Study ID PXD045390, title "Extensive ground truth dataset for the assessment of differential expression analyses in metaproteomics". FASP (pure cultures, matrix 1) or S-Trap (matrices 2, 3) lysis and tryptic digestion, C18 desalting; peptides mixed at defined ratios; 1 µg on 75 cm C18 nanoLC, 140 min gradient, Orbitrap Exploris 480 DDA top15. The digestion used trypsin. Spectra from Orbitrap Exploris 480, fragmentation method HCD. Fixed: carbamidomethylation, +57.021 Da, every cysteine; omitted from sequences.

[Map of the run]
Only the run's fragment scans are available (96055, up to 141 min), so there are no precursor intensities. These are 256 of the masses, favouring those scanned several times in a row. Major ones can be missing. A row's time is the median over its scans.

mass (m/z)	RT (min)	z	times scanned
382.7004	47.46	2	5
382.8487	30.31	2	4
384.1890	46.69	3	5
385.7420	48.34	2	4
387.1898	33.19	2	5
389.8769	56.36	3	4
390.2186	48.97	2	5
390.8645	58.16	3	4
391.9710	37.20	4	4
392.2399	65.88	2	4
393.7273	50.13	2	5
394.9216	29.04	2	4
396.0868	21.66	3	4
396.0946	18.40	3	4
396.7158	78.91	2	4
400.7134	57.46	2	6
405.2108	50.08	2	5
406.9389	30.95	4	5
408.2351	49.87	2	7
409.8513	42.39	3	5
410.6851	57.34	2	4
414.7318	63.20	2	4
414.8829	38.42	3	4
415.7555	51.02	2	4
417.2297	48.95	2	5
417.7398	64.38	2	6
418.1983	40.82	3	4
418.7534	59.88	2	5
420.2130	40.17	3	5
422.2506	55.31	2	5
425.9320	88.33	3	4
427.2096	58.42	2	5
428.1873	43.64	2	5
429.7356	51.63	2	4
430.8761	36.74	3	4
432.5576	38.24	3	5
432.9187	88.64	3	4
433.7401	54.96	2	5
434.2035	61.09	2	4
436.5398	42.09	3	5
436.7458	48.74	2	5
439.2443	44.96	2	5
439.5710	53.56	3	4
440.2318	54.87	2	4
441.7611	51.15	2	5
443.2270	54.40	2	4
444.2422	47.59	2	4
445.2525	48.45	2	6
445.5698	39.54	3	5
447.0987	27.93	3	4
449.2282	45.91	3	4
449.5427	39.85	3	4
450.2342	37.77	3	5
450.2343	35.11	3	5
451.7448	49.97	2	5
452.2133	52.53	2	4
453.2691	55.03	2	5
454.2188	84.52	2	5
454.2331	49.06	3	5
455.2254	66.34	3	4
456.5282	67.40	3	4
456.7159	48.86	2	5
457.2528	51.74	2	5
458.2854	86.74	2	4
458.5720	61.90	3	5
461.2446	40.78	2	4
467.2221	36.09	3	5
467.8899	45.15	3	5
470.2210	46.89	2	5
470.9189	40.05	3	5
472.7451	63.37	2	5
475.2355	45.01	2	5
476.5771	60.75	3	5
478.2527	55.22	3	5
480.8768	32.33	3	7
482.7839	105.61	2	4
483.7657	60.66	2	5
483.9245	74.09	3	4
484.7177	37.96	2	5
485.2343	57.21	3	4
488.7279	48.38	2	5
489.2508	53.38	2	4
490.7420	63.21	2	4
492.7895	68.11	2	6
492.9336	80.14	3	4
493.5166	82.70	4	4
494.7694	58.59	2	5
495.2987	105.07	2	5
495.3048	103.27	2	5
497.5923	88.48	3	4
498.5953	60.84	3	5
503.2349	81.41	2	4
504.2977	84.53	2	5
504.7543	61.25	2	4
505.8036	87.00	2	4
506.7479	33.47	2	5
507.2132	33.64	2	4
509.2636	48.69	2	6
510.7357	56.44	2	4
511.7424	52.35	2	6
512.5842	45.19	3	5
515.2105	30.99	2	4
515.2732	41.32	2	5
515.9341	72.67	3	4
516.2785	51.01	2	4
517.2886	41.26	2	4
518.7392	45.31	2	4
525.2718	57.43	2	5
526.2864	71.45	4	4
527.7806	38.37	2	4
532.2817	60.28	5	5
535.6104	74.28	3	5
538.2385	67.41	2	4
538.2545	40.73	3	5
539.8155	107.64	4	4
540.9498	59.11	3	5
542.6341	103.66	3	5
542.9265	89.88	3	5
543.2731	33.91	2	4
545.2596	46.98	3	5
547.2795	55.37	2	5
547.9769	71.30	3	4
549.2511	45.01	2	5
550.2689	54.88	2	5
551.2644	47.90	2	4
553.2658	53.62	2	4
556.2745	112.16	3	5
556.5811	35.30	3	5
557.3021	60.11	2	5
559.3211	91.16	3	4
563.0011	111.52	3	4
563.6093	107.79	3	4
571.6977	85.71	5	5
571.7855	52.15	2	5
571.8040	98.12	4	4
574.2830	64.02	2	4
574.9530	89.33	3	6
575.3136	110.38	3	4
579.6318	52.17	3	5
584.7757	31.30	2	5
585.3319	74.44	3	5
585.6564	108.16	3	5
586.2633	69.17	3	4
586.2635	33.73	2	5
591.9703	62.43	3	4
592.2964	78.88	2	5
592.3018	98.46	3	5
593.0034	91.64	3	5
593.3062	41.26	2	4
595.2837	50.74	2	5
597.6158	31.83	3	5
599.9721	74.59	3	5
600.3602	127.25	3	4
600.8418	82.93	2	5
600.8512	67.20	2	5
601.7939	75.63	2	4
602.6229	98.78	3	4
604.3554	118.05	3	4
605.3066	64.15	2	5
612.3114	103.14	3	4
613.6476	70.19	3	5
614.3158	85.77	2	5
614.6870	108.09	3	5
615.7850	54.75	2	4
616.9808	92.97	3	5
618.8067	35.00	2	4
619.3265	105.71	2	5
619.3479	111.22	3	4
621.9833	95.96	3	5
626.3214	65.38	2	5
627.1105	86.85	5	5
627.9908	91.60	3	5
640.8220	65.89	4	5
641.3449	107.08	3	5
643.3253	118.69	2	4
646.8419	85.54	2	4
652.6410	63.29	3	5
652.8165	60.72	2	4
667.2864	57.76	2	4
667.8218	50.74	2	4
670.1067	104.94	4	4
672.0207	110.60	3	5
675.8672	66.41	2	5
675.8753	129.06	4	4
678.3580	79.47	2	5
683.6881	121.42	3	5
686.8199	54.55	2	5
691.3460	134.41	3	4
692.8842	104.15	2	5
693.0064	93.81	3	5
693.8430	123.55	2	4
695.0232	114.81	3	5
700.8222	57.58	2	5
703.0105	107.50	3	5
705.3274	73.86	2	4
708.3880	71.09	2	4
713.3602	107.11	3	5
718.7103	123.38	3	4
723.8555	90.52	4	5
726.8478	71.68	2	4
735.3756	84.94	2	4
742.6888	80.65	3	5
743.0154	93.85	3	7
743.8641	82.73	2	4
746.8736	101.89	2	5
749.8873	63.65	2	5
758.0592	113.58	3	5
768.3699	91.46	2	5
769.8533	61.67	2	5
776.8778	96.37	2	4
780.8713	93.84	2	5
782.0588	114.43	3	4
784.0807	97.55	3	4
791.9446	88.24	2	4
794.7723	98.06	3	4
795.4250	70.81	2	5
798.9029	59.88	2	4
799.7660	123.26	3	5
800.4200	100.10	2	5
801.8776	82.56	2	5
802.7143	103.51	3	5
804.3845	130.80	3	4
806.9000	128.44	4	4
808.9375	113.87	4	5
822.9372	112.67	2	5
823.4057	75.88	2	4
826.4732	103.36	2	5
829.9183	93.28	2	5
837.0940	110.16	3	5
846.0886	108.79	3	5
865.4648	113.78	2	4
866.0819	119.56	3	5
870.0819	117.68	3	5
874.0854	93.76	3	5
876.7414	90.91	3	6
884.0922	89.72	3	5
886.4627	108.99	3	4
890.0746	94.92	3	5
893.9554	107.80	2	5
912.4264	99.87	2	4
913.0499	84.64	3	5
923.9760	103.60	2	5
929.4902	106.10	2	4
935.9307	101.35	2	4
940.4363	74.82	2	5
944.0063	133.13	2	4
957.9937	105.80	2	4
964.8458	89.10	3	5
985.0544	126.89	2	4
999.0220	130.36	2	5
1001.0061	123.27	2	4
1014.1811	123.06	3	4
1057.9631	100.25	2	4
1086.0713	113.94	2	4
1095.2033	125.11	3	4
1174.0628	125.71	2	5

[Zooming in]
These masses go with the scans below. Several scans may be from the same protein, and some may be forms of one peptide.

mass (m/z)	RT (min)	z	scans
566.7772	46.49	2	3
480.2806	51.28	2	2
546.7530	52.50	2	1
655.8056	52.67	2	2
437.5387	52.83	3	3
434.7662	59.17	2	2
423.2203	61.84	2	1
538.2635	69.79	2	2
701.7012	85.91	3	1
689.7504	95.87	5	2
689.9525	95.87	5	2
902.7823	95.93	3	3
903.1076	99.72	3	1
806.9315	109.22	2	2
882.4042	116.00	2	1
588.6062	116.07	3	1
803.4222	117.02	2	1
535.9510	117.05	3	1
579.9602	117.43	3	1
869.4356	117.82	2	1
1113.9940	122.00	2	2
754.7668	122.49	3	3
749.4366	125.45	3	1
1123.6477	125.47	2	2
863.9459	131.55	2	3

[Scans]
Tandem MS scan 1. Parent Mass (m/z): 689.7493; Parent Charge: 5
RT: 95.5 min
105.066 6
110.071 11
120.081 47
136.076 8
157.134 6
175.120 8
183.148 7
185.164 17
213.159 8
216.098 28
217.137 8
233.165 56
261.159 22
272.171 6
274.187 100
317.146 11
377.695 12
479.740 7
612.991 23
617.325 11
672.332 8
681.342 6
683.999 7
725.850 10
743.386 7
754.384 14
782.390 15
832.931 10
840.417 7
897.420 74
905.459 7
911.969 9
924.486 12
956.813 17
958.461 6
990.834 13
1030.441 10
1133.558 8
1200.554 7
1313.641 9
Top candidate: no reliable match

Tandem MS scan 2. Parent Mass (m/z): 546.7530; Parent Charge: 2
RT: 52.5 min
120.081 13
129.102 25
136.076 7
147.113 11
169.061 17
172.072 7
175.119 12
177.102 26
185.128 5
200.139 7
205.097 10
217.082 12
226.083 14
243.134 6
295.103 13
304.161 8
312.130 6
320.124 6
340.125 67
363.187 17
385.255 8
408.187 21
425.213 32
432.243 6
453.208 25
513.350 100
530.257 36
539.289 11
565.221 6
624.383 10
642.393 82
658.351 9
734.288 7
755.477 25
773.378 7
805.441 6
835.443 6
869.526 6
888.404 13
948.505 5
Top candidate: GFDDKPEER (99%)
Peak labels: {"F immonium": 120.081, "y1": 175.119, "a2": 177.102, "b2": 205.097, "y2": 304.161, "b3": 320.124, "y4": 530.257, "y5": 658.351, "y6": 773.378, "y7": 888.404}

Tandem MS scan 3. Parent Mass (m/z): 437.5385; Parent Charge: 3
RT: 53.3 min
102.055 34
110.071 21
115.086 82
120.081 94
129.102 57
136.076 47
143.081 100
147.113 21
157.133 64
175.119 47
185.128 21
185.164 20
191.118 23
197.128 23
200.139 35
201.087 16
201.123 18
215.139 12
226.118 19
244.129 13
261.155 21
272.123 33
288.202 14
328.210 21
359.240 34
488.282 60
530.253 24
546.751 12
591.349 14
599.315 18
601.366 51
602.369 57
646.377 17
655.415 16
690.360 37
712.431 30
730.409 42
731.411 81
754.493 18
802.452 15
Top candidate: FAGFDDKPEER (90%)
Peak labels: {"E immonium": 102.055, "F immonium": 120.081, "y1": 175.119, "a2": 191.118, "y4": 530.253, "y9 2+": 546.751}

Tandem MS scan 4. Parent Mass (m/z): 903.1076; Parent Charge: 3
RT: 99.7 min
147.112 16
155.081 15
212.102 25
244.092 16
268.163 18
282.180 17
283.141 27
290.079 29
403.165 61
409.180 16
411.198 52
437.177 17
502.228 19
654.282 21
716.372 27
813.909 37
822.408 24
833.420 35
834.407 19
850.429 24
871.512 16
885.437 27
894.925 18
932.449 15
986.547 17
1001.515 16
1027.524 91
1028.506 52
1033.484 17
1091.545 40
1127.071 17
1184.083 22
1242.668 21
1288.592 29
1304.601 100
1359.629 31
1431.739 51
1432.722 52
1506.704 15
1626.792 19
Top candidate: GDAPGGAGAPYQPHPGGYAN(deam)AAELVAGLK (90%)
Peak labels: {"y1": 147.112, "PGG internal": 212.102, "b3": 244.092, "APGG internal": 283.141, "PGGAGA internal": 411.198, "b6-H2O": 437.177, "b9": 654.282, "y15 2+": 716.372, "y17 2+": 833.420, "y9": 871.512, "y10": 986.547, "y20 2+": 1027.524, "y22 2+": 1091.545, "y23 2+": 1127.071, "y25 2+": 1184.083, "y15": 1431.739}

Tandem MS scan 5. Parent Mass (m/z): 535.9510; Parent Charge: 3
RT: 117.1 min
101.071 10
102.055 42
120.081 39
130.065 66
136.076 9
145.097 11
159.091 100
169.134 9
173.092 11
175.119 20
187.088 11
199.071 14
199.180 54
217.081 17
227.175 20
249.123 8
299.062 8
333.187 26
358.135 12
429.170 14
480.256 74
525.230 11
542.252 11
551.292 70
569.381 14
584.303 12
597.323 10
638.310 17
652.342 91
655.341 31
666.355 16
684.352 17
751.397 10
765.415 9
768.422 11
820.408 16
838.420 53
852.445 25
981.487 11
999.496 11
Top candidate: LLNDQALWTAFSAR (99%)
Peak labels: {"Q immonium": 101.071, "F immonium": 120.081, "TA-CO internal": 145.097, "W immonium": 159.091, "TA internal": 173.092, "y1": 175.119, "a2": 199.180, "b2": 227.175, "y3": 333.187, "NDQ internal": 358.135, "NDQA internal": 429.170, "y4": 480.256, "y5": 551.292, "b5": 584.303, "b6-NH3": 638.310, "y6": 652.342, "b6": 655.341, "b7-NH3": 751.397, "b7": 768.422, "y7-H2O": 820.408, "y7": 838.420}

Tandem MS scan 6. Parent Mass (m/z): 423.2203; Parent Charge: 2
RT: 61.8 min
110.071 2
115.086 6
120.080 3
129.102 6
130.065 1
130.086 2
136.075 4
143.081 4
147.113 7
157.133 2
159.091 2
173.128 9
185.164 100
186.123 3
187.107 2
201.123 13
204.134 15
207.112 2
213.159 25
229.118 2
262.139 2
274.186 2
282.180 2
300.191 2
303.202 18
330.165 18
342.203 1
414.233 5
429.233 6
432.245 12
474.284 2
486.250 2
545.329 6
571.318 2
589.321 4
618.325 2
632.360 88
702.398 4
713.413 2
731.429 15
Top candidate: none found

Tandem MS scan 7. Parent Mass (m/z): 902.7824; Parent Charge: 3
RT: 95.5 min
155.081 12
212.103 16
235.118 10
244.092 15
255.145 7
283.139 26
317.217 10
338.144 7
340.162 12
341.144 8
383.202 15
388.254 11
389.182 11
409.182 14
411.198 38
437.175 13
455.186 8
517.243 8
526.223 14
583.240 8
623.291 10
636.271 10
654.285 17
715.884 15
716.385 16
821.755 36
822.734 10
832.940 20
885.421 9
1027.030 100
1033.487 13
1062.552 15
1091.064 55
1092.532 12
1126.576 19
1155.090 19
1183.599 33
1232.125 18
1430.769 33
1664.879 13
Against scan 4, the neutral mass is about 0.98 Da lighter. Shared peaks include scan 4's b3 and b9. Shifted by that mass, divided by the ion's charge: that scan's y15 to 1430.769, y15 2+ to 715.884, y17 2+ to 832.940, y20 2+ to 1027.030, y22 2+ to 1091.064.
Top candidate: GDAPGGAGAPYQPHPGGYANAAELVAGLK (90%)
Peak labels: {"PG internal": 155.081, "PGG internal": 212.103, "PH internal": 235.118, "b3": 244.092, "APGG internal": 283.139, "y3": 317.217, "PGGAG internal": 340.162, "b4": 341.144, "y4": 388.254, "PYQ internal": 389.182, "PGGAGA internal": 411.198, "b6-H2O": 437.175, "b6": 455.186, "b7": 526.223, "b8": 583.240, "PYQPH internal": 623.291, "b9-H2O": 636.271, "b9": 654.285, "y15 2+": 715.884, "y15 2+ isotope": 716.385, "y26 3+": 821.755, "y17 2+": 832.940, "y20 2+": 1027.030, "y21 2+": 1062.552, "y22 2+": 1091.064, "y23 2+": 1126.576, "y24 2+": 1155.090, "y25 2+": 1183.599, "y26 2+": 1232.125, "y15": 1430.769, "y17": 1664.879}

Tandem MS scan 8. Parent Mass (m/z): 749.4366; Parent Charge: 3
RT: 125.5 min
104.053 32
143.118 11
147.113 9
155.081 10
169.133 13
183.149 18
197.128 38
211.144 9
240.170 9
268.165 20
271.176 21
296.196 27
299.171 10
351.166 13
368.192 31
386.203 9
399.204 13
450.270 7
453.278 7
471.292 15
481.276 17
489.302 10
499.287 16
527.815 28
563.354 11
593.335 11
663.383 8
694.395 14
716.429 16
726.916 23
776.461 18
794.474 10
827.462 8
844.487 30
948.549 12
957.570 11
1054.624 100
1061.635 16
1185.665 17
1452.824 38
Top candidate: GAGISIPVVPGIMPIQNLTQLK (65%); or AAGVSIPVVPGIMPIQNLTQLK (30%)
Another sequence also explains some of the peaks.
Peak labels, taking the likeliest candidate: {"M immonium": 104.053, "y1": 147.113, "PG internal": 155.081, "PV-CO internal": 169.133, "IP-CO internal": 183.149, "PV internal": 197.128, "IP internal": 211.144, "PGI internal": 268.165, "a4": 271.176, "PVV internal": 296.196, "b4": 299.171, "b5-H2O": 368.192, "b5": 386.203, "PGIM internal": 399.204, "PVVPG internal": 450.270, "y4-H2O": 471.292, "b6-H2O": 481.276, "y4": 489.302, "b6": 499.287, "y9 2+": 527.815, "PVVPGI internal": 563.354, "y10 2+": 593.335, "y6": 716.429, "y13 2+": 726.916, "b9": 794.474, "y7-NH3": 827.462, "y7": 844.487, "b11": 948.549, "y8": 957.570, "y9": 1054.624, "b12": 1061.635, "y10": 1185.665, "y13": 1452.824}

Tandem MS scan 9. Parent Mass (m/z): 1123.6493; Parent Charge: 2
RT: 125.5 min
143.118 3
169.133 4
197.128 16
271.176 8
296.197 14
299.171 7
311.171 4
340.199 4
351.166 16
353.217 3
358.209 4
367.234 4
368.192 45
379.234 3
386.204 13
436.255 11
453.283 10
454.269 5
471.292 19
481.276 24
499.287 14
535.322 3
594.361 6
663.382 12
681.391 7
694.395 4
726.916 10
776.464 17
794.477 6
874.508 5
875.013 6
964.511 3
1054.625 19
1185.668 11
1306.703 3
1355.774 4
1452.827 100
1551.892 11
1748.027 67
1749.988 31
Top candidate: AAGVSIPVVPGIMPIQNLTQLK (85%)
Peak labels: {"PV-CO internal": 169.133, "PV internal": 197.128, "a4": 271.176, "PVV internal": 296.197, "b4": 299.171, "VVPG internal": 353.217, "a5": 358.209, "VPGI internal": 367.234, "b5-H2O": 368.192, "b5": 386.204, "y4-H2O": 471.292, "b6-H2O": 481.276, "b6": 499.287, "y13 2+": 726.916, "b9": 794.477, "y16 2+": 874.508, "y16 2+ isotope": 875.013, "y9": 1054.625, "y10": 1185.668, "y12": 1355.774, "y13": 1452.827, "y14": 1551.892, "y16": 1748.027}

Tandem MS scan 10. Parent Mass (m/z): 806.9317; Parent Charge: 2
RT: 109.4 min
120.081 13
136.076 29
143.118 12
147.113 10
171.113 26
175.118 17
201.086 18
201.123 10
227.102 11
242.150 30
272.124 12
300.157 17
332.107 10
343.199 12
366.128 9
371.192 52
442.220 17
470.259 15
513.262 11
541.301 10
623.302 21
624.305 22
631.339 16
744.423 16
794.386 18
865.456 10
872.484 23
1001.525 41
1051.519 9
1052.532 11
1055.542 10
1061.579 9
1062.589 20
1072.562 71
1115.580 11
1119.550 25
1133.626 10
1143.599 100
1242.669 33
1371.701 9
Top candidate: VAAEVAAEQIEDLVR (99%)
Peak labels: {"a2": 143.118, "b2": 171.113, "y1": 175.118, "AE internal": 201.086, "b3": 242.150, "AAE internal": 272.124, "AEV internal": 300.157, "a4": 343.199, "b4": 371.192, "b5": 470.259, "b6": 541.301, "y5": 631.339, "y6": 744.423, "y7": 872.484, "y8": 1001.525, "y9-NH3": 1055.542, "y9": 1072.562, "y10": 1143.599, "y11": 1242.669, "y12": 1371.701}

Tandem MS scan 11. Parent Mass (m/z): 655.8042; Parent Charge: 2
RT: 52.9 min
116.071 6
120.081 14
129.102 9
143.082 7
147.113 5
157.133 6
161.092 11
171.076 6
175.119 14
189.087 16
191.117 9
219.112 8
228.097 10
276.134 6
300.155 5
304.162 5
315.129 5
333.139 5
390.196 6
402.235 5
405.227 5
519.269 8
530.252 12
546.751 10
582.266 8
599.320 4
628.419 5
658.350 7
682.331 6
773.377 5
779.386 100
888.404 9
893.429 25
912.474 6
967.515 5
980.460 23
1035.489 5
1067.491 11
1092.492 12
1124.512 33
Same neutral mass as scan 3, in a different charge state and at about the same time. Shared peaks include scan 3's y1, y4 and y9 2+.
Top candidate: FAGFDDKPEER (99%)
Peak labels: {"F immonium": 120.081, "y1": 175.119, "a2": 191.117, "b2": 219.112, "b3": 276.134, "y2": 304.162, "y4": 530.252, "y9 2+": 546.751, "y10 2+": 582.266, "y5": 658.350, "y6": 773.377, "y7": 888.404, "y9": 1092.492}
Likely co-fragmented peptide: STGSSNPYNMVR, charge 2, m/z 656.80; its peaks: b2 189.087, b4 333.139, y3 405.227, y4 519.269, y5 682.331, y6 779.386, y7 893.429, y8 980.460, y9 1067.491, y10 1124.512

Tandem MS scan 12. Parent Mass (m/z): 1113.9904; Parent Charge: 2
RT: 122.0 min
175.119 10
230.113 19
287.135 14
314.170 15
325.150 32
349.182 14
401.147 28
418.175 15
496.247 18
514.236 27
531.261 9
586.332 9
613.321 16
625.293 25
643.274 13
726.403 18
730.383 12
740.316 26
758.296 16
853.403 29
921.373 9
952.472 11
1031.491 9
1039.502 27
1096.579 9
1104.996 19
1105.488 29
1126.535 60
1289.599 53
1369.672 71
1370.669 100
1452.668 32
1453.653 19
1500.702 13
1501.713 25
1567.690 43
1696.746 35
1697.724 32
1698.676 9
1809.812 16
Top candidate: QTGMLEDYYSSVLDEFSSR (99%)
Peak labels: {"y1": 175.119, "b2": 230.113, "b3": 287.135, "y3": 349.182, "b4-NH3": 401.147, "b4": 418.175, "y4": 496.247, "b5-NH3": 514.236, "b5": 531.261, "y5": 625.293, "b6-NH3": 643.274, "y6": 740.316, "b7-NH3": 758.296, "y7": 853.403, "b8-NH3": 921.373, "y8": 952.472, "y9": 1039.502, "precursor-H2O 2+": 1104.996, "precursor-NH3 2+": 1105.488, "y10": 1126.535, "y11": 1289.599, "y12": 1452.668, "y13": 1567.690, "y14": 1696.746, "y15": 1809.812}
Likely co-fragmented peptide: VVDIADLMPELANDGSPNSLR, charge 2, m/z 1113.56; its peaks: b3 314.170, y5 586.332, b6 613.321, b7 726.403, y7 730.383, y13 1369.672, y14 1500.702

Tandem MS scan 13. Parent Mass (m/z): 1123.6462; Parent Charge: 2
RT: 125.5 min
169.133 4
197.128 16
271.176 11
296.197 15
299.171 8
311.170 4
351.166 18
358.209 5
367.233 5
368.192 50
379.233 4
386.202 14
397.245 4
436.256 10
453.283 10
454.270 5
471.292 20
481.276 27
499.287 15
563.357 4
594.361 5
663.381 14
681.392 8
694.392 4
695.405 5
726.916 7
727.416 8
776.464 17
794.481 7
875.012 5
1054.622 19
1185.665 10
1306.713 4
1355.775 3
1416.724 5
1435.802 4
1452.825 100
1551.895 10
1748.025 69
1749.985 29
The same precursor as scan 9 and at about the same time. Shared peaks include that scan's b9, y9, y10, y12, y13, y13 2+, y14 and y16.
Top candidate: AAGVSIPVVPGIMPIQNLTQLK (85%)
Peak labels: {"PV-CO internal": 169.133, "PV internal": 197.128, "a4": 271.176, "PVV internal": 296.197, "b4": 299.171, "a5": 358.209, "VPGI internal": 367.233, "b5-H2O": 368.192, "b5": 386.202, "VSIP internal": 397.245, "y4-H2O": 471.292, "b6-H2O": 481.276, "b6": 499.287, "PVVPGI internal": 563.357, "b8": 695.405, "y13 2+": 726.916, "y13 2+ isotope": 727.416, "b9": 794.481, "y9": 1054.622, "y10": 1185.665, "y12": 1355.775, "y13-NH3": 1435.802, "y13": 1452.825, "y14": 1551.895, "y16": 1748.025}

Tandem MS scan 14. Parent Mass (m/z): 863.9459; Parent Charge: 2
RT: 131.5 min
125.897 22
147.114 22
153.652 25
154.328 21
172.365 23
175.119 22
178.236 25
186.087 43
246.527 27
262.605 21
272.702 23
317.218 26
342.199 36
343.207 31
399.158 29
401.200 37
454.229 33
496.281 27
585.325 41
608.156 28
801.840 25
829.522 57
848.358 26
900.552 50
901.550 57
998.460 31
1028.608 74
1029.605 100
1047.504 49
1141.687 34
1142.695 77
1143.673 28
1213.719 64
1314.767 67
Top candidate: no reliable match
Seems to contain ions of: IDLATAIQASLAQIGIK, charge 2, m/z 863.51; its peaks: y1 147.114, y3 317.218, b6 585.325, y9 900.552, y10 1028.608, y11 1141.687

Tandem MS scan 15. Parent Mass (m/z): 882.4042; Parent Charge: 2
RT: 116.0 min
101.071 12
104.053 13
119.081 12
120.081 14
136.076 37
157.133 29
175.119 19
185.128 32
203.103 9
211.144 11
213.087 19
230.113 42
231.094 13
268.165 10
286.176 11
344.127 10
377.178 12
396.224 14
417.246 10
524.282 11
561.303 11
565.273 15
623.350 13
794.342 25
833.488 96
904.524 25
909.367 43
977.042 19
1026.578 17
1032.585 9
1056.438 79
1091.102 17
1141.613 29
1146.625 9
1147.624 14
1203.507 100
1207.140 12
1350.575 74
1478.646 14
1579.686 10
Top candidate: ALTQFFFDNDNFER (99%)
Peak labels: {"Q immonium": 101.071, "F immonium": 120.081, "a2": 157.133, "y1": 175.119, "b2": 185.128, "TQ internal": 230.113, "b3-H2O": 268.165, "b3": 286.176, "b4-H2O": 396.224, "b5": 561.303, "y4": 565.273, "y6": 794.342, "y7": 909.367, "y8": 1056.438, "y9": 1203.507, "y10": 1350.575, "y11": 1478.646, "y12": 1579.686}
Likely co-fragmented peptide: ETMTEVYRPLYLNQAPLVFTTR, charge 3, m/z 881.46; its peaks: y4 524.282, y5 623.350, y7 833.488, y8 904.524, y9 1032.585, y10 1146.625

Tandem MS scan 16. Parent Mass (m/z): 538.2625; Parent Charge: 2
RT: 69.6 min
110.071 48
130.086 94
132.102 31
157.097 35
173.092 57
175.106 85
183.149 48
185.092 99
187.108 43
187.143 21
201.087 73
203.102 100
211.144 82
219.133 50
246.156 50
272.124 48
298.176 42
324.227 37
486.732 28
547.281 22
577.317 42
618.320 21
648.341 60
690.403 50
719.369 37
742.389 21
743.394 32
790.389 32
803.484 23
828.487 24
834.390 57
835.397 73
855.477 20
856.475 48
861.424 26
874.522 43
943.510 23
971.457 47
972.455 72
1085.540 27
Top candidate: DVAGMAEAVGR (60%)
Peak labels: {"a2": 187.108, "y8": 790.389, "y9": 861.424}
Likely co-fragmented peptide: TTLPLLHDTAATEAR, charge 3, m/z 537.29; its peaks: b2 203.102, y2 246.156, y5 547.281, y6 618.320, y7 719.369, y8 834.390, y9 971.457

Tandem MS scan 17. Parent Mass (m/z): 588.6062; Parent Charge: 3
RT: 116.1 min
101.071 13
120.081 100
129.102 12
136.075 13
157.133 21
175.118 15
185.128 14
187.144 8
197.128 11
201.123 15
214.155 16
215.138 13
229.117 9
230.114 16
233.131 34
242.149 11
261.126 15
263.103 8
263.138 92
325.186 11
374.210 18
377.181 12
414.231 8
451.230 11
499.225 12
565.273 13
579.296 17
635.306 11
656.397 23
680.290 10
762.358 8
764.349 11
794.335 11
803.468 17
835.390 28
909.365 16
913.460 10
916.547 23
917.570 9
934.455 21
The same neutral mass as scan 15, in a different charge state and at about the same time. Shared peaks include that scan's b2, y1, y4, y6 and y7.
Top candidate: ALTQFFFDNDNFER (99%)
Peak labels: {"Q immonium": 101.071, "F immonium": 120.081, "a2": 157.133, "y1": 175.118, "b2": 185.128, "TQF internal": 377.181, "b4": 414.231, "y3": 451.230, "y4": 565.273, "y5": 680.290, "y6": 794.335, "y7": 909.365}
Likely co-fragmented peptide: M(ox)ILFPAIDLK, charge 2, m/z 588.84; its peaks: b2 261.126, b3 374.210, y6 656.397, y7 803.468, y8 916.547

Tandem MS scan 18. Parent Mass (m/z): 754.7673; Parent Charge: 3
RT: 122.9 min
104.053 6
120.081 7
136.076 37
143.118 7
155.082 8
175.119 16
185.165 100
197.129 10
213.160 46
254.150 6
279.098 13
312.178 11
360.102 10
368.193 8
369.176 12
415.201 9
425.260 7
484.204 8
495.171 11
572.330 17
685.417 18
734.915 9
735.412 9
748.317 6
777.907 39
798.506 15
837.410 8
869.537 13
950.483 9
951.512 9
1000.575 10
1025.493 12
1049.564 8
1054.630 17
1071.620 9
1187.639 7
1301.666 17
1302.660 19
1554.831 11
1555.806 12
Top candidate: GAGISIPVVPGIM(ox)PIQNLTQLK (50%)
Peak labels: {"M immonium": 104.053, "b5-H2O": 368.193, "y13 2+": 734.915, "y13 2+ isotope": 735.412, "y9": 1054.630}

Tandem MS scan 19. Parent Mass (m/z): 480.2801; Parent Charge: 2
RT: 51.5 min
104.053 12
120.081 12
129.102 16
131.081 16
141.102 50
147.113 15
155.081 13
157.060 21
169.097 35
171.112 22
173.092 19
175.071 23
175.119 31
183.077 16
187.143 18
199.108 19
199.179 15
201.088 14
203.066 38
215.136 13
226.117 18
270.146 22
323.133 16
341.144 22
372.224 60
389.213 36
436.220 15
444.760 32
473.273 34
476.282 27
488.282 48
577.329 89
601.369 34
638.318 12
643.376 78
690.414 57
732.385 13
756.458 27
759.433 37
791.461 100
Top candidate: APTLTTVTR (98%)
Peak labels: {"a2": 141.102, "b2": 169.097, "y1": 175.119, "b3": 270.146, "y8 2+": 444.760, "y4": 476.282, "y5": 577.329, "y6": 690.414, "y7": 791.461}
Likely co-fragmented peptide: SDLGITPQK, charge 2, m/z 479.76; its peaks: y1 147.113, b2 203.066, y3 372.224, y4 473.273, y6 643.376, y7 756.458

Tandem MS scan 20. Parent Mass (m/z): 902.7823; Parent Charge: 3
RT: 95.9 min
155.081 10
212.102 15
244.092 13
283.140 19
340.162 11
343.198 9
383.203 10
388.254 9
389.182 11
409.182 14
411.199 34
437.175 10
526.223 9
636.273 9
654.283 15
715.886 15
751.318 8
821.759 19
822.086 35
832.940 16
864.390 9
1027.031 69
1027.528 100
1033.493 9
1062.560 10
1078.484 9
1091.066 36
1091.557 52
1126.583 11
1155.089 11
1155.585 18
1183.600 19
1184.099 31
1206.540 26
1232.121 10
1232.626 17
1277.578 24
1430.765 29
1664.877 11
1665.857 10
Same precursor as scan 7 and at about the same time. Shared peaks include that scan's y17 2+, y20 2+, y21 2+, y22 2+, y23 2+, y24 2+, y25 2+ and y26 2+.
Top candidate: GDAPGGAGAPYQPHPGGYANAAELVAGLK (90%)
Peak labels: {"PGG internal": 212.102, "b3": 244.092, "APGG internal": 283.140, "PGGAG internal": 340.162, "y4": 388.254, "PYQ internal": 389.182, "PGGAGA internal": 411.199, "b6-H2O": 437.175, "b7": 526.223, "b9-H2O": 636.273, "b9": 654.283, "y15 2+": 715.886, "y17 2+": 832.940, "y20 2+": 1027.031, "y20 2+ isotope": 1027.528, "y21 2+": 1062.560, "y22 2+": 1091.066, "y23 2+": 1126.583, "y24 2+": 1155.089, "y24 2+ isotope": 1155.585, "y25 2+": 1183.600, "y25 2+ isotope": 1184.099, "y26 2+": 1232.121, "y26 2+ isotope": 1232.626, "y15": 1430.765, "y17": 1664.877}

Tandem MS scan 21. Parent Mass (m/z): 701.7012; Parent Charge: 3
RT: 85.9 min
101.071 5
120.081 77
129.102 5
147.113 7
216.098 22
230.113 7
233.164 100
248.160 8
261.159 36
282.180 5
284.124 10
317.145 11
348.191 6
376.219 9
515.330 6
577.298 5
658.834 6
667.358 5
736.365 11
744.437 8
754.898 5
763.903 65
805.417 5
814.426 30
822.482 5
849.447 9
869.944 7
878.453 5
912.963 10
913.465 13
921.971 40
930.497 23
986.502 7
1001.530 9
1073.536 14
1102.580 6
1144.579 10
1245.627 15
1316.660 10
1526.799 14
Top candidate: FLSQTPLATASHLTCVGATK (99%)
Peak labels: {"Q immonium": 101.071, "F immonium": 120.081, "y1-H2O": 129.102, "y1": 147.113, "SQ internal": 216.098, "QT internal": 230.113, "a2": 233.164, "y2": 248.160, "b2": 261.159, "PLA internal": 282.180, "SQT internal": 317.145, "b3": 348.191, "y4": 376.219, "b5": 577.298, "y13 2+": 658.834, "y7": 736.365, "y15-H2O 2+": 754.898, "y15 2+": 763.903, "y16-H2O 2+": 805.417, "y16 2+": 814.426, "y8": 849.447, "y17-NH3 2+": 869.944, "y17 2+": 878.453, "y18-H2O 2+": 912.963, "y18-NH3 2+": 913.465, "y18 2+": 921.971, "y9": 986.502, "y10": 1073.536, "y11": 1144.579, "y12": 1245.627, "y13": 1316.660, "y15": 1526.799}
Likely co-fragmented peptide: DSVTQATGVAATAGETQVQLR, charge 3, m/z 701.69; its peaks: y4 515.330, y6 744.437, y8 930.497, y9 1001.530, y10 1102.580

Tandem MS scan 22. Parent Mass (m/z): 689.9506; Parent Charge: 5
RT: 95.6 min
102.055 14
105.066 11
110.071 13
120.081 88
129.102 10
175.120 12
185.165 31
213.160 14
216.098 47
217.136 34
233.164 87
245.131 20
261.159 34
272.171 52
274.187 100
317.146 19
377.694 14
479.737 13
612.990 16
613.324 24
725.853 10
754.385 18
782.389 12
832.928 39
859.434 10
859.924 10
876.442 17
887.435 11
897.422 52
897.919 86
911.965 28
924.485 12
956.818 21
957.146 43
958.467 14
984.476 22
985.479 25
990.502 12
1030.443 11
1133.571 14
Top candidate: FLSQTPLATASHLTCVGATKEETHQVVDTFR at M+1 (55%)
Peak labels: {"E immonium": 102.055, "H immonium": 110.071, "F immonium": 120.081, "y1": 175.120, "a2": 233.164, "b2": 261.159, "SQT internal": 317.146, "y15 2+": 859.434, "y26 3+": 956.818, "y26 3+ isotope": 957.146, "y27 3+": 990.502}

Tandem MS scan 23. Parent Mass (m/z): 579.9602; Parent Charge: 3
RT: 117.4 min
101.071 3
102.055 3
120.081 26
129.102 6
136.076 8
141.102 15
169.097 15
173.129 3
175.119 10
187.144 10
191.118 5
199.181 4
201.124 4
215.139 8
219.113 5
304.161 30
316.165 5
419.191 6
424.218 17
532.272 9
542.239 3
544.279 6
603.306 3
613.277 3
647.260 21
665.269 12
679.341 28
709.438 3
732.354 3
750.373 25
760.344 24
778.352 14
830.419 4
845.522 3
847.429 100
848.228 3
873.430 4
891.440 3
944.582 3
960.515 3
Top candidate: FAGACGTIIPAFLDER (99%)
Peak labels: {"E immonium": 102.055, "F immonium": 120.081, "PA-CO internal": 141.102, "PA internal": 169.097, "y1": 175.119, "TI-CO internal": 187.144, "a2": 191.118, "TI internal": 215.139, "b2": 219.113, "y2": 304.161, "PAF internal": 316.165, "y3": 419.191, "y7 2+": 424.218, "y4": 532.272, "PAFLD internal": 544.279, "b7-H2O": 647.260, "b7": 665.269, "y5": 679.341, "y6": 750.373, "b8-H2O": 760.344, "b8": 778.352, "y7": 847.429, "b9-H2O": 873.430, "b9": 891.440, "y8": 960.515}

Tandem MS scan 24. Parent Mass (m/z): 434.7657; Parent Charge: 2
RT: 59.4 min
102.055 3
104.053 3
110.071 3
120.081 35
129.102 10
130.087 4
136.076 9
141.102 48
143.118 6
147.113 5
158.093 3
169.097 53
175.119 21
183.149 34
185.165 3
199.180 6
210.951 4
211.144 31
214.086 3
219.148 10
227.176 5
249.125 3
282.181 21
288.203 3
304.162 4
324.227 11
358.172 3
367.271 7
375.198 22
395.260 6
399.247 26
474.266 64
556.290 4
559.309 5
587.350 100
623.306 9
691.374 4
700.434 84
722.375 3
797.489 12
Top candidate: APLLVAER (99%)
Peak labels: {"E immonium": 102.055, "a2": 141.102, "y1-NH3": 158.093, "b2": 169.097, "y1": 175.119, "PL-CO internal": 183.149, "LL-CO internal": 199.180, "PL internal": 211.144, "LL internal": 227.176, "b3": 282.181, "y2": 304.162, "PLL internal": 324.227, "y3-NH3": 358.172, "y3": 375.198, "y7 2+": 399.247, "y4": 474.266, "y5": 587.350, "y6": 700.434, "y7": 797.489}

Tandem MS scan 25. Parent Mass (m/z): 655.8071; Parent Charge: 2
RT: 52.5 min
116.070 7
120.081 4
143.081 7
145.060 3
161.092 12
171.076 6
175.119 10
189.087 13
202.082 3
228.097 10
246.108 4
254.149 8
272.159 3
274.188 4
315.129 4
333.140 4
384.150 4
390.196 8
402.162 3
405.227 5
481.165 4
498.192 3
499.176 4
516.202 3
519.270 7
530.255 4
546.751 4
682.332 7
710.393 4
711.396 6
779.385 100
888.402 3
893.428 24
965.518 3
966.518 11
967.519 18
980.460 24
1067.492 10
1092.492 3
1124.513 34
Same precursor as scan 11 and at about the same time. The peaks in common include scan 11's y1, y4, y7, y9 and y9 2+.
Top candidate: FAGFDDKPEER (90%)
Peak labels: {"F immonium": 120.081, "y1": 175.119, "y4": 530.255, "y9 2+": 546.751, "y7": 888.402, "y9": 1092.492}
Likely co-fragmented peptide: STGSSNPYNMVR, charge 2, m/z 656.80; its peaks: b2 189.087, b3 246.108, y2 274.188, b4 333.140, y3 405.227, y4 519.270, y5 682.332, y6 779.385, y7 893.428, y8 980.460, y9 1067.492, y10 1124.513

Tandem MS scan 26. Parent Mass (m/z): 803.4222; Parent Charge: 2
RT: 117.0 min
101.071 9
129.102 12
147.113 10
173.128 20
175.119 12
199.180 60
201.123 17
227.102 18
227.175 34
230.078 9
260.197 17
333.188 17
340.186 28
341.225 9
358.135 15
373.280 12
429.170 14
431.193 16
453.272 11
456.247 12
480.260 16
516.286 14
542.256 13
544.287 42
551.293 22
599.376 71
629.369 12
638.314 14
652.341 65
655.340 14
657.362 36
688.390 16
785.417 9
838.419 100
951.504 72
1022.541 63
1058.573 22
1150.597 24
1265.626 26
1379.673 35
Same neutral mass as scan 5, at another charge and at about the same time. The peaks in common include that scan's b2, b6, y1, y3, y4, y5, y6 and y7.
Top candidate: LLNDQALWTAFSAR (99%)
Peak labels: {"Q immonium": 101.071, "y1": 175.119, "a2": 199.180, "b2": 227.175, "ND internal": 230.078, "y3": 333.188, "NDQ internal": 358.135, "NDQA internal": 429.170, "b4": 456.247, "y4": 480.260, "y5": 551.293, "b6-NH3": 638.314, "y6": 652.341, "b6": 655.340, "y7": 838.419, "y8": 951.504, "y9": 1022.541, "y10": 1150.597, "y11": 1265.626, "y12": 1379.673}

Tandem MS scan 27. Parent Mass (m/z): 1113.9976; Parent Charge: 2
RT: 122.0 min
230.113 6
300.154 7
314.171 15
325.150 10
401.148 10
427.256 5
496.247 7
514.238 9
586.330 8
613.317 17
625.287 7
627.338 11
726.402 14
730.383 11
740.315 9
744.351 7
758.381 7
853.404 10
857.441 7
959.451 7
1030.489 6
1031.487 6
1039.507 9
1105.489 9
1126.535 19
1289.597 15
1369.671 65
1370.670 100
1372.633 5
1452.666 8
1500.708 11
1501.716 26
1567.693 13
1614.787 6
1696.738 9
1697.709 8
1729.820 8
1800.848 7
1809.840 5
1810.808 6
The same precursor as scan 12 and at about the same time. Shared peaks include scan 12's y7, y9, y10, y11, y12, y13, y14 and y15.
Top candidate: QTGMLEDYYSSVLDEFSSR (99%)
Peak labels: {"b2": 230.113, "b4-NH3": 401.148, "y4": 496.247, "b5-NH3": 514.238, "y5": 625.287, "y6": 740.315, "y7": 853.404, "y9": 1039.507, "precursor-NH3 2+": 1105.489, "y10": 1126.535, "y11": 1289.597, "y12": 1452.666, "y13": 1567.693, "y14": 1696.738, "y15": 1809.840}
Likely co-fragmented peptide: VVDIADLMPELANDGSPNSLR, charge 2, m/z 1113.56; its peaks: b3 314.171, b4 427.256, y5 586.330, b6 613.317, b7 726.402, y7 730.383, b8 857.441, y9 959.451, y10 1030.489, y13 1369.671, y14 1500.708

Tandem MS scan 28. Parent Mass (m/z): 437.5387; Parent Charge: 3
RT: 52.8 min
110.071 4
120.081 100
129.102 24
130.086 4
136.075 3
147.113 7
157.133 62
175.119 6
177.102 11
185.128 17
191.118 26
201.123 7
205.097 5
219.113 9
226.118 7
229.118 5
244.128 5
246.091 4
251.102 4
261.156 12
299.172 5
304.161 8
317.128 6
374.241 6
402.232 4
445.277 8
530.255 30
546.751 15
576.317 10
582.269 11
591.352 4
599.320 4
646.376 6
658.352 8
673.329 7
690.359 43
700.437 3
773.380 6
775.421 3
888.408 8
The same neutral mass as scan 11, in a different charge state and at about the same time. Shared peaks include scan 11's y1, y2, y4, y5, y6, y7, y9 2+ and y10 2+.
Top candidate: FAGFDDKPEER (99%)
Peak labels: {"F immonium": 120.081, "y1": 175.119, "GF-CO internal": 177.102, "a2": 191.118, "GF internal": 205.097, "b2": 219.113, "DK internal": 244.128, "y2": 304.161, "y4": 530.255, "y9 2+": 546.751, "y10 2+": 582.269, "y5": 658.352, "y6": 773.380, "y7": 888.408}
Likely co-fragmented peptide: ALNMAINK, charge 2, m/z 437.74; its peaks: y1 147.113, b2 185.128, y2 261.156, b3 299.172, y3 374.241, y4 445.277, y5 576.317, y6 690.359

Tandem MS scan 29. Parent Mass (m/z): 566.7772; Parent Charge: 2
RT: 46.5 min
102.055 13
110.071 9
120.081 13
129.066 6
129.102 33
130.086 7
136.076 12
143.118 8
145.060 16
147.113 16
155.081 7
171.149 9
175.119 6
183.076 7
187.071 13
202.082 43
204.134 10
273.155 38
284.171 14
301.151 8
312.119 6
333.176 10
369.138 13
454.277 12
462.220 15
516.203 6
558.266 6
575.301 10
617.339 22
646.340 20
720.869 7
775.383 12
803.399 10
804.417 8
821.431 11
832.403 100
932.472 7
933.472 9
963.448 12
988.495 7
Top candidate: SGGVGEAIEEGK (99%)
Peak labels: {"E immonium": 102.055, "y1-H2O": 129.102, "y1-NH3": 130.086, "b2": 145.060, "y1": 147.113, "GE internal": 187.071, "b3": 202.082, "y2": 204.134, "a4": 273.155, "b4": 301.151, "y3": 333.176, "y4": 462.220, "precursor-NH3 2+": 558.266, "y5": 575.301, "y6": 646.340, "y7": 775.383, "y8": 832.403, "y10": 988.495}

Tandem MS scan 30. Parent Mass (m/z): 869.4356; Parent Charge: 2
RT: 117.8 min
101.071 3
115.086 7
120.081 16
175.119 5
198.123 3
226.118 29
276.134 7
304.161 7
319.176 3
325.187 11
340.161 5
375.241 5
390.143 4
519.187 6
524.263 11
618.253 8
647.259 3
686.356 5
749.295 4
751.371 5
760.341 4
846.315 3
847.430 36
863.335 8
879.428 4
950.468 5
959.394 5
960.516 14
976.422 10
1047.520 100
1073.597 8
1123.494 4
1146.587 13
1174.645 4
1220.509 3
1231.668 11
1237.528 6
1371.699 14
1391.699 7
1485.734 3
Same neutral mass as scan 23, at another charge and at about the same time. Shared peaks include that scan's y1, y2, y7 and y8.
Top candidate: FAGACGTIIPAFLDER (99%)
Peak labels: {"F immonium": 120.081, "y1": 175.119, "b3": 276.134, "y2": 304.161, "b7-H2O": 647.259, "y14-H2O 2+": 751.371, "b8-H2O": 760.341, "y7": 847.430, "y8": 960.516, "y9": 1073.597, "y10": 1174.645, "y11": 1231.668, "y12": 1391.699}
Likely co-fragmented peptide: M(ox)NQEVMNLFNPQVPAQNFDSIR, charge 3, m/z 870.08; its peaks: b3 390.143, b4 519.187, b5 618.253, b6 749.295, b7 863.335, y7 879.428, y8 950.468, b8 976.422, y9 1047.520, b9 1123.494, y10 1146.587, b10 1237.528, y12 1371.699, y13 1485.734

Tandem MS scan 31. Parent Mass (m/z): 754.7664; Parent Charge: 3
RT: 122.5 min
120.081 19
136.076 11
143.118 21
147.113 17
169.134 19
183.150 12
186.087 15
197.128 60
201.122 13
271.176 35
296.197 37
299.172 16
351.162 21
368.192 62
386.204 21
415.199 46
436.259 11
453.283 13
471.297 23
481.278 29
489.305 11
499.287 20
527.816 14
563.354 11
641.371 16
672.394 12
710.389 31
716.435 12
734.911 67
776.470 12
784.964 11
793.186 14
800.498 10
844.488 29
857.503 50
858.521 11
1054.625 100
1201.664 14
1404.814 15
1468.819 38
Top candidate: GAGISIPVVPGIM(ox)PIQNLTQLK (70%); or AAGVSIPVVPGIM(ox)PIQNLTQLK (30%)
Another sequence also explains some of the peaks.
Peak labels, taking the likeliest candidate: {"y1": 147.113, "PV-CO internal": 169.134, "b3": 186.087, "PV internal": 197.128, "IS internal": 201.122, "a4": 271.176, "PVV internal": 296.197, "b4": 299.172, "b5-H2O": 368.192, "b5": 386.204, "PGIM(ox) internal": 415.199, "y4-H2O": 471.297, "b6-H2O": 481.278, "y4": 489.305, "b6": 499.287, "y9 2+": 527.816, "PVVPGI internal": 563.354, "y6": 716.435, "y13 2+": 734.911, "b9-H2O": 776.470, "y7": 844.488, "y9": 1054.625, "y10": 1201.664, "y13-CH4SO": 1404.814, "y13": 1468.819}

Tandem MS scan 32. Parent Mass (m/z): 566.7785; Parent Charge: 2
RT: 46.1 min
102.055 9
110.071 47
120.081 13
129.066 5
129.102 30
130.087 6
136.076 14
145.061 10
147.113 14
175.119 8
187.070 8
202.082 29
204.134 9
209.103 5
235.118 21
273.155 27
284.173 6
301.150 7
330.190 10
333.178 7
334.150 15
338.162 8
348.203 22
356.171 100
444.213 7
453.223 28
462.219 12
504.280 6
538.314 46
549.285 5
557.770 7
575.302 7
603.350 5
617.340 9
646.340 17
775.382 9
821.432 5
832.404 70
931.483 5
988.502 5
The same precursor as scan 29 and at about the same time. Shared peaks include scan 29's y2, y3, y4, y5, y6, y7, y8 and y10.
Top candidate: SGGVGEAIEEGK (99%)
Peak labels: {"E immonium": 102.055, "y1-H2O": 129.102, "y1-NH3": 130.087, "b2": 145.061, "y1": 147.113, "b3": 202.082, "y2": 204.134, "a4": 273.155, "b4": 301.150, "y3": 333.178, "y4-H2O": 444.213, "y4": 462.219, "precursor-H2O 2+": 557.770, "y5": 575.302, "y6": 646.340, "y7": 775.382, "y8": 832.404, "y10": 988.502}

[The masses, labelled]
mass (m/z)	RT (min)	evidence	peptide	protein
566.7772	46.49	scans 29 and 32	SGGVGEAIEEGK	pssS
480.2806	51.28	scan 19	APTLTTVTR	metF
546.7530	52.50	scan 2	GFDDKPEER	metF
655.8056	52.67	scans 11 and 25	FAGFDDKPEER	metF
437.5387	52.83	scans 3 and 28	FAGFDDKPEER	metF
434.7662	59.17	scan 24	APLLVAER	pssS
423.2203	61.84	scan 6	not assigned	-
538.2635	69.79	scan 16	DVAGMAEAVGR (uncertain)	pssS, if the peptide is right
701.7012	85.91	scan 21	FLSQTPLATASHLTCVGATK	metF
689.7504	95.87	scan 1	not assigned	-
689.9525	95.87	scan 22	FLSQTPLATASHLTCVGATKEETHQVVDTFR at M+1 (uncertain)	metF, if the peptide is right
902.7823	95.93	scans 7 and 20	GDAPGGAGAPYQPHPGGYANAAELVAGLK	metF
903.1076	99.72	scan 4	GDAPGGAGAPYQPHPGGYAN(deam)AAELVAGLK	metF
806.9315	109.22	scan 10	VAAEVAAEQIEDLVR	metF
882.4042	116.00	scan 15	ALTQFFFDNDNFER	metF
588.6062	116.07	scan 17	ALTQFFFDNDNFER	metF
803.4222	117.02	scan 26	LLNDQALWTAFSAR	pssS
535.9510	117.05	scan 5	LLNDQALWTAFSAR	pssS
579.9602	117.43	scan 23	FAGACGTIIPAFLDER	metF
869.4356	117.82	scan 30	FAGACGTIIPAFLDER	metF
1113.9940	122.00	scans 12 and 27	QTGMLEDYYSSVLDEFSSR	pssS
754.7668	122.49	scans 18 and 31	GAGISIPVVPGIM(ox)PIQNLTQLK (uncertain)	metF, if the peptide is right
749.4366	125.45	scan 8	GAGISIPVVPGIMPIQNLTQLK (uncertain)	metF, if the peptide is right
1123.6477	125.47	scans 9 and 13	AAGVSIPVVPGIMPIQNLTQLK	-
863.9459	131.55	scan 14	not assigned	-

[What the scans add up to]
- Scans 2, 3, 4, 7, 10, 11, 15, 17, 19, 20, 21, 23, 25, 28 and 30: 8 peptides of Methylenetetrahydrofolate reductase (metF, Q1ME09, Rhizobium johnstonii). These scans cover residues 57-85, 108-136, 176-189, 219-245 and 248-262 of its 302 residues. Scans 8, 18, 22 and 31 may belong here too.
- Scans 5, 12, 24, 26, 27, 29 and 32: 4 peptides of Glycosyl transferase (pssS, Q1MD46, Rhizobium johnstonii). These scans cover residues 304-315, 335-356 and 362-380 of its 383 residues. Scan 16 may belong here too.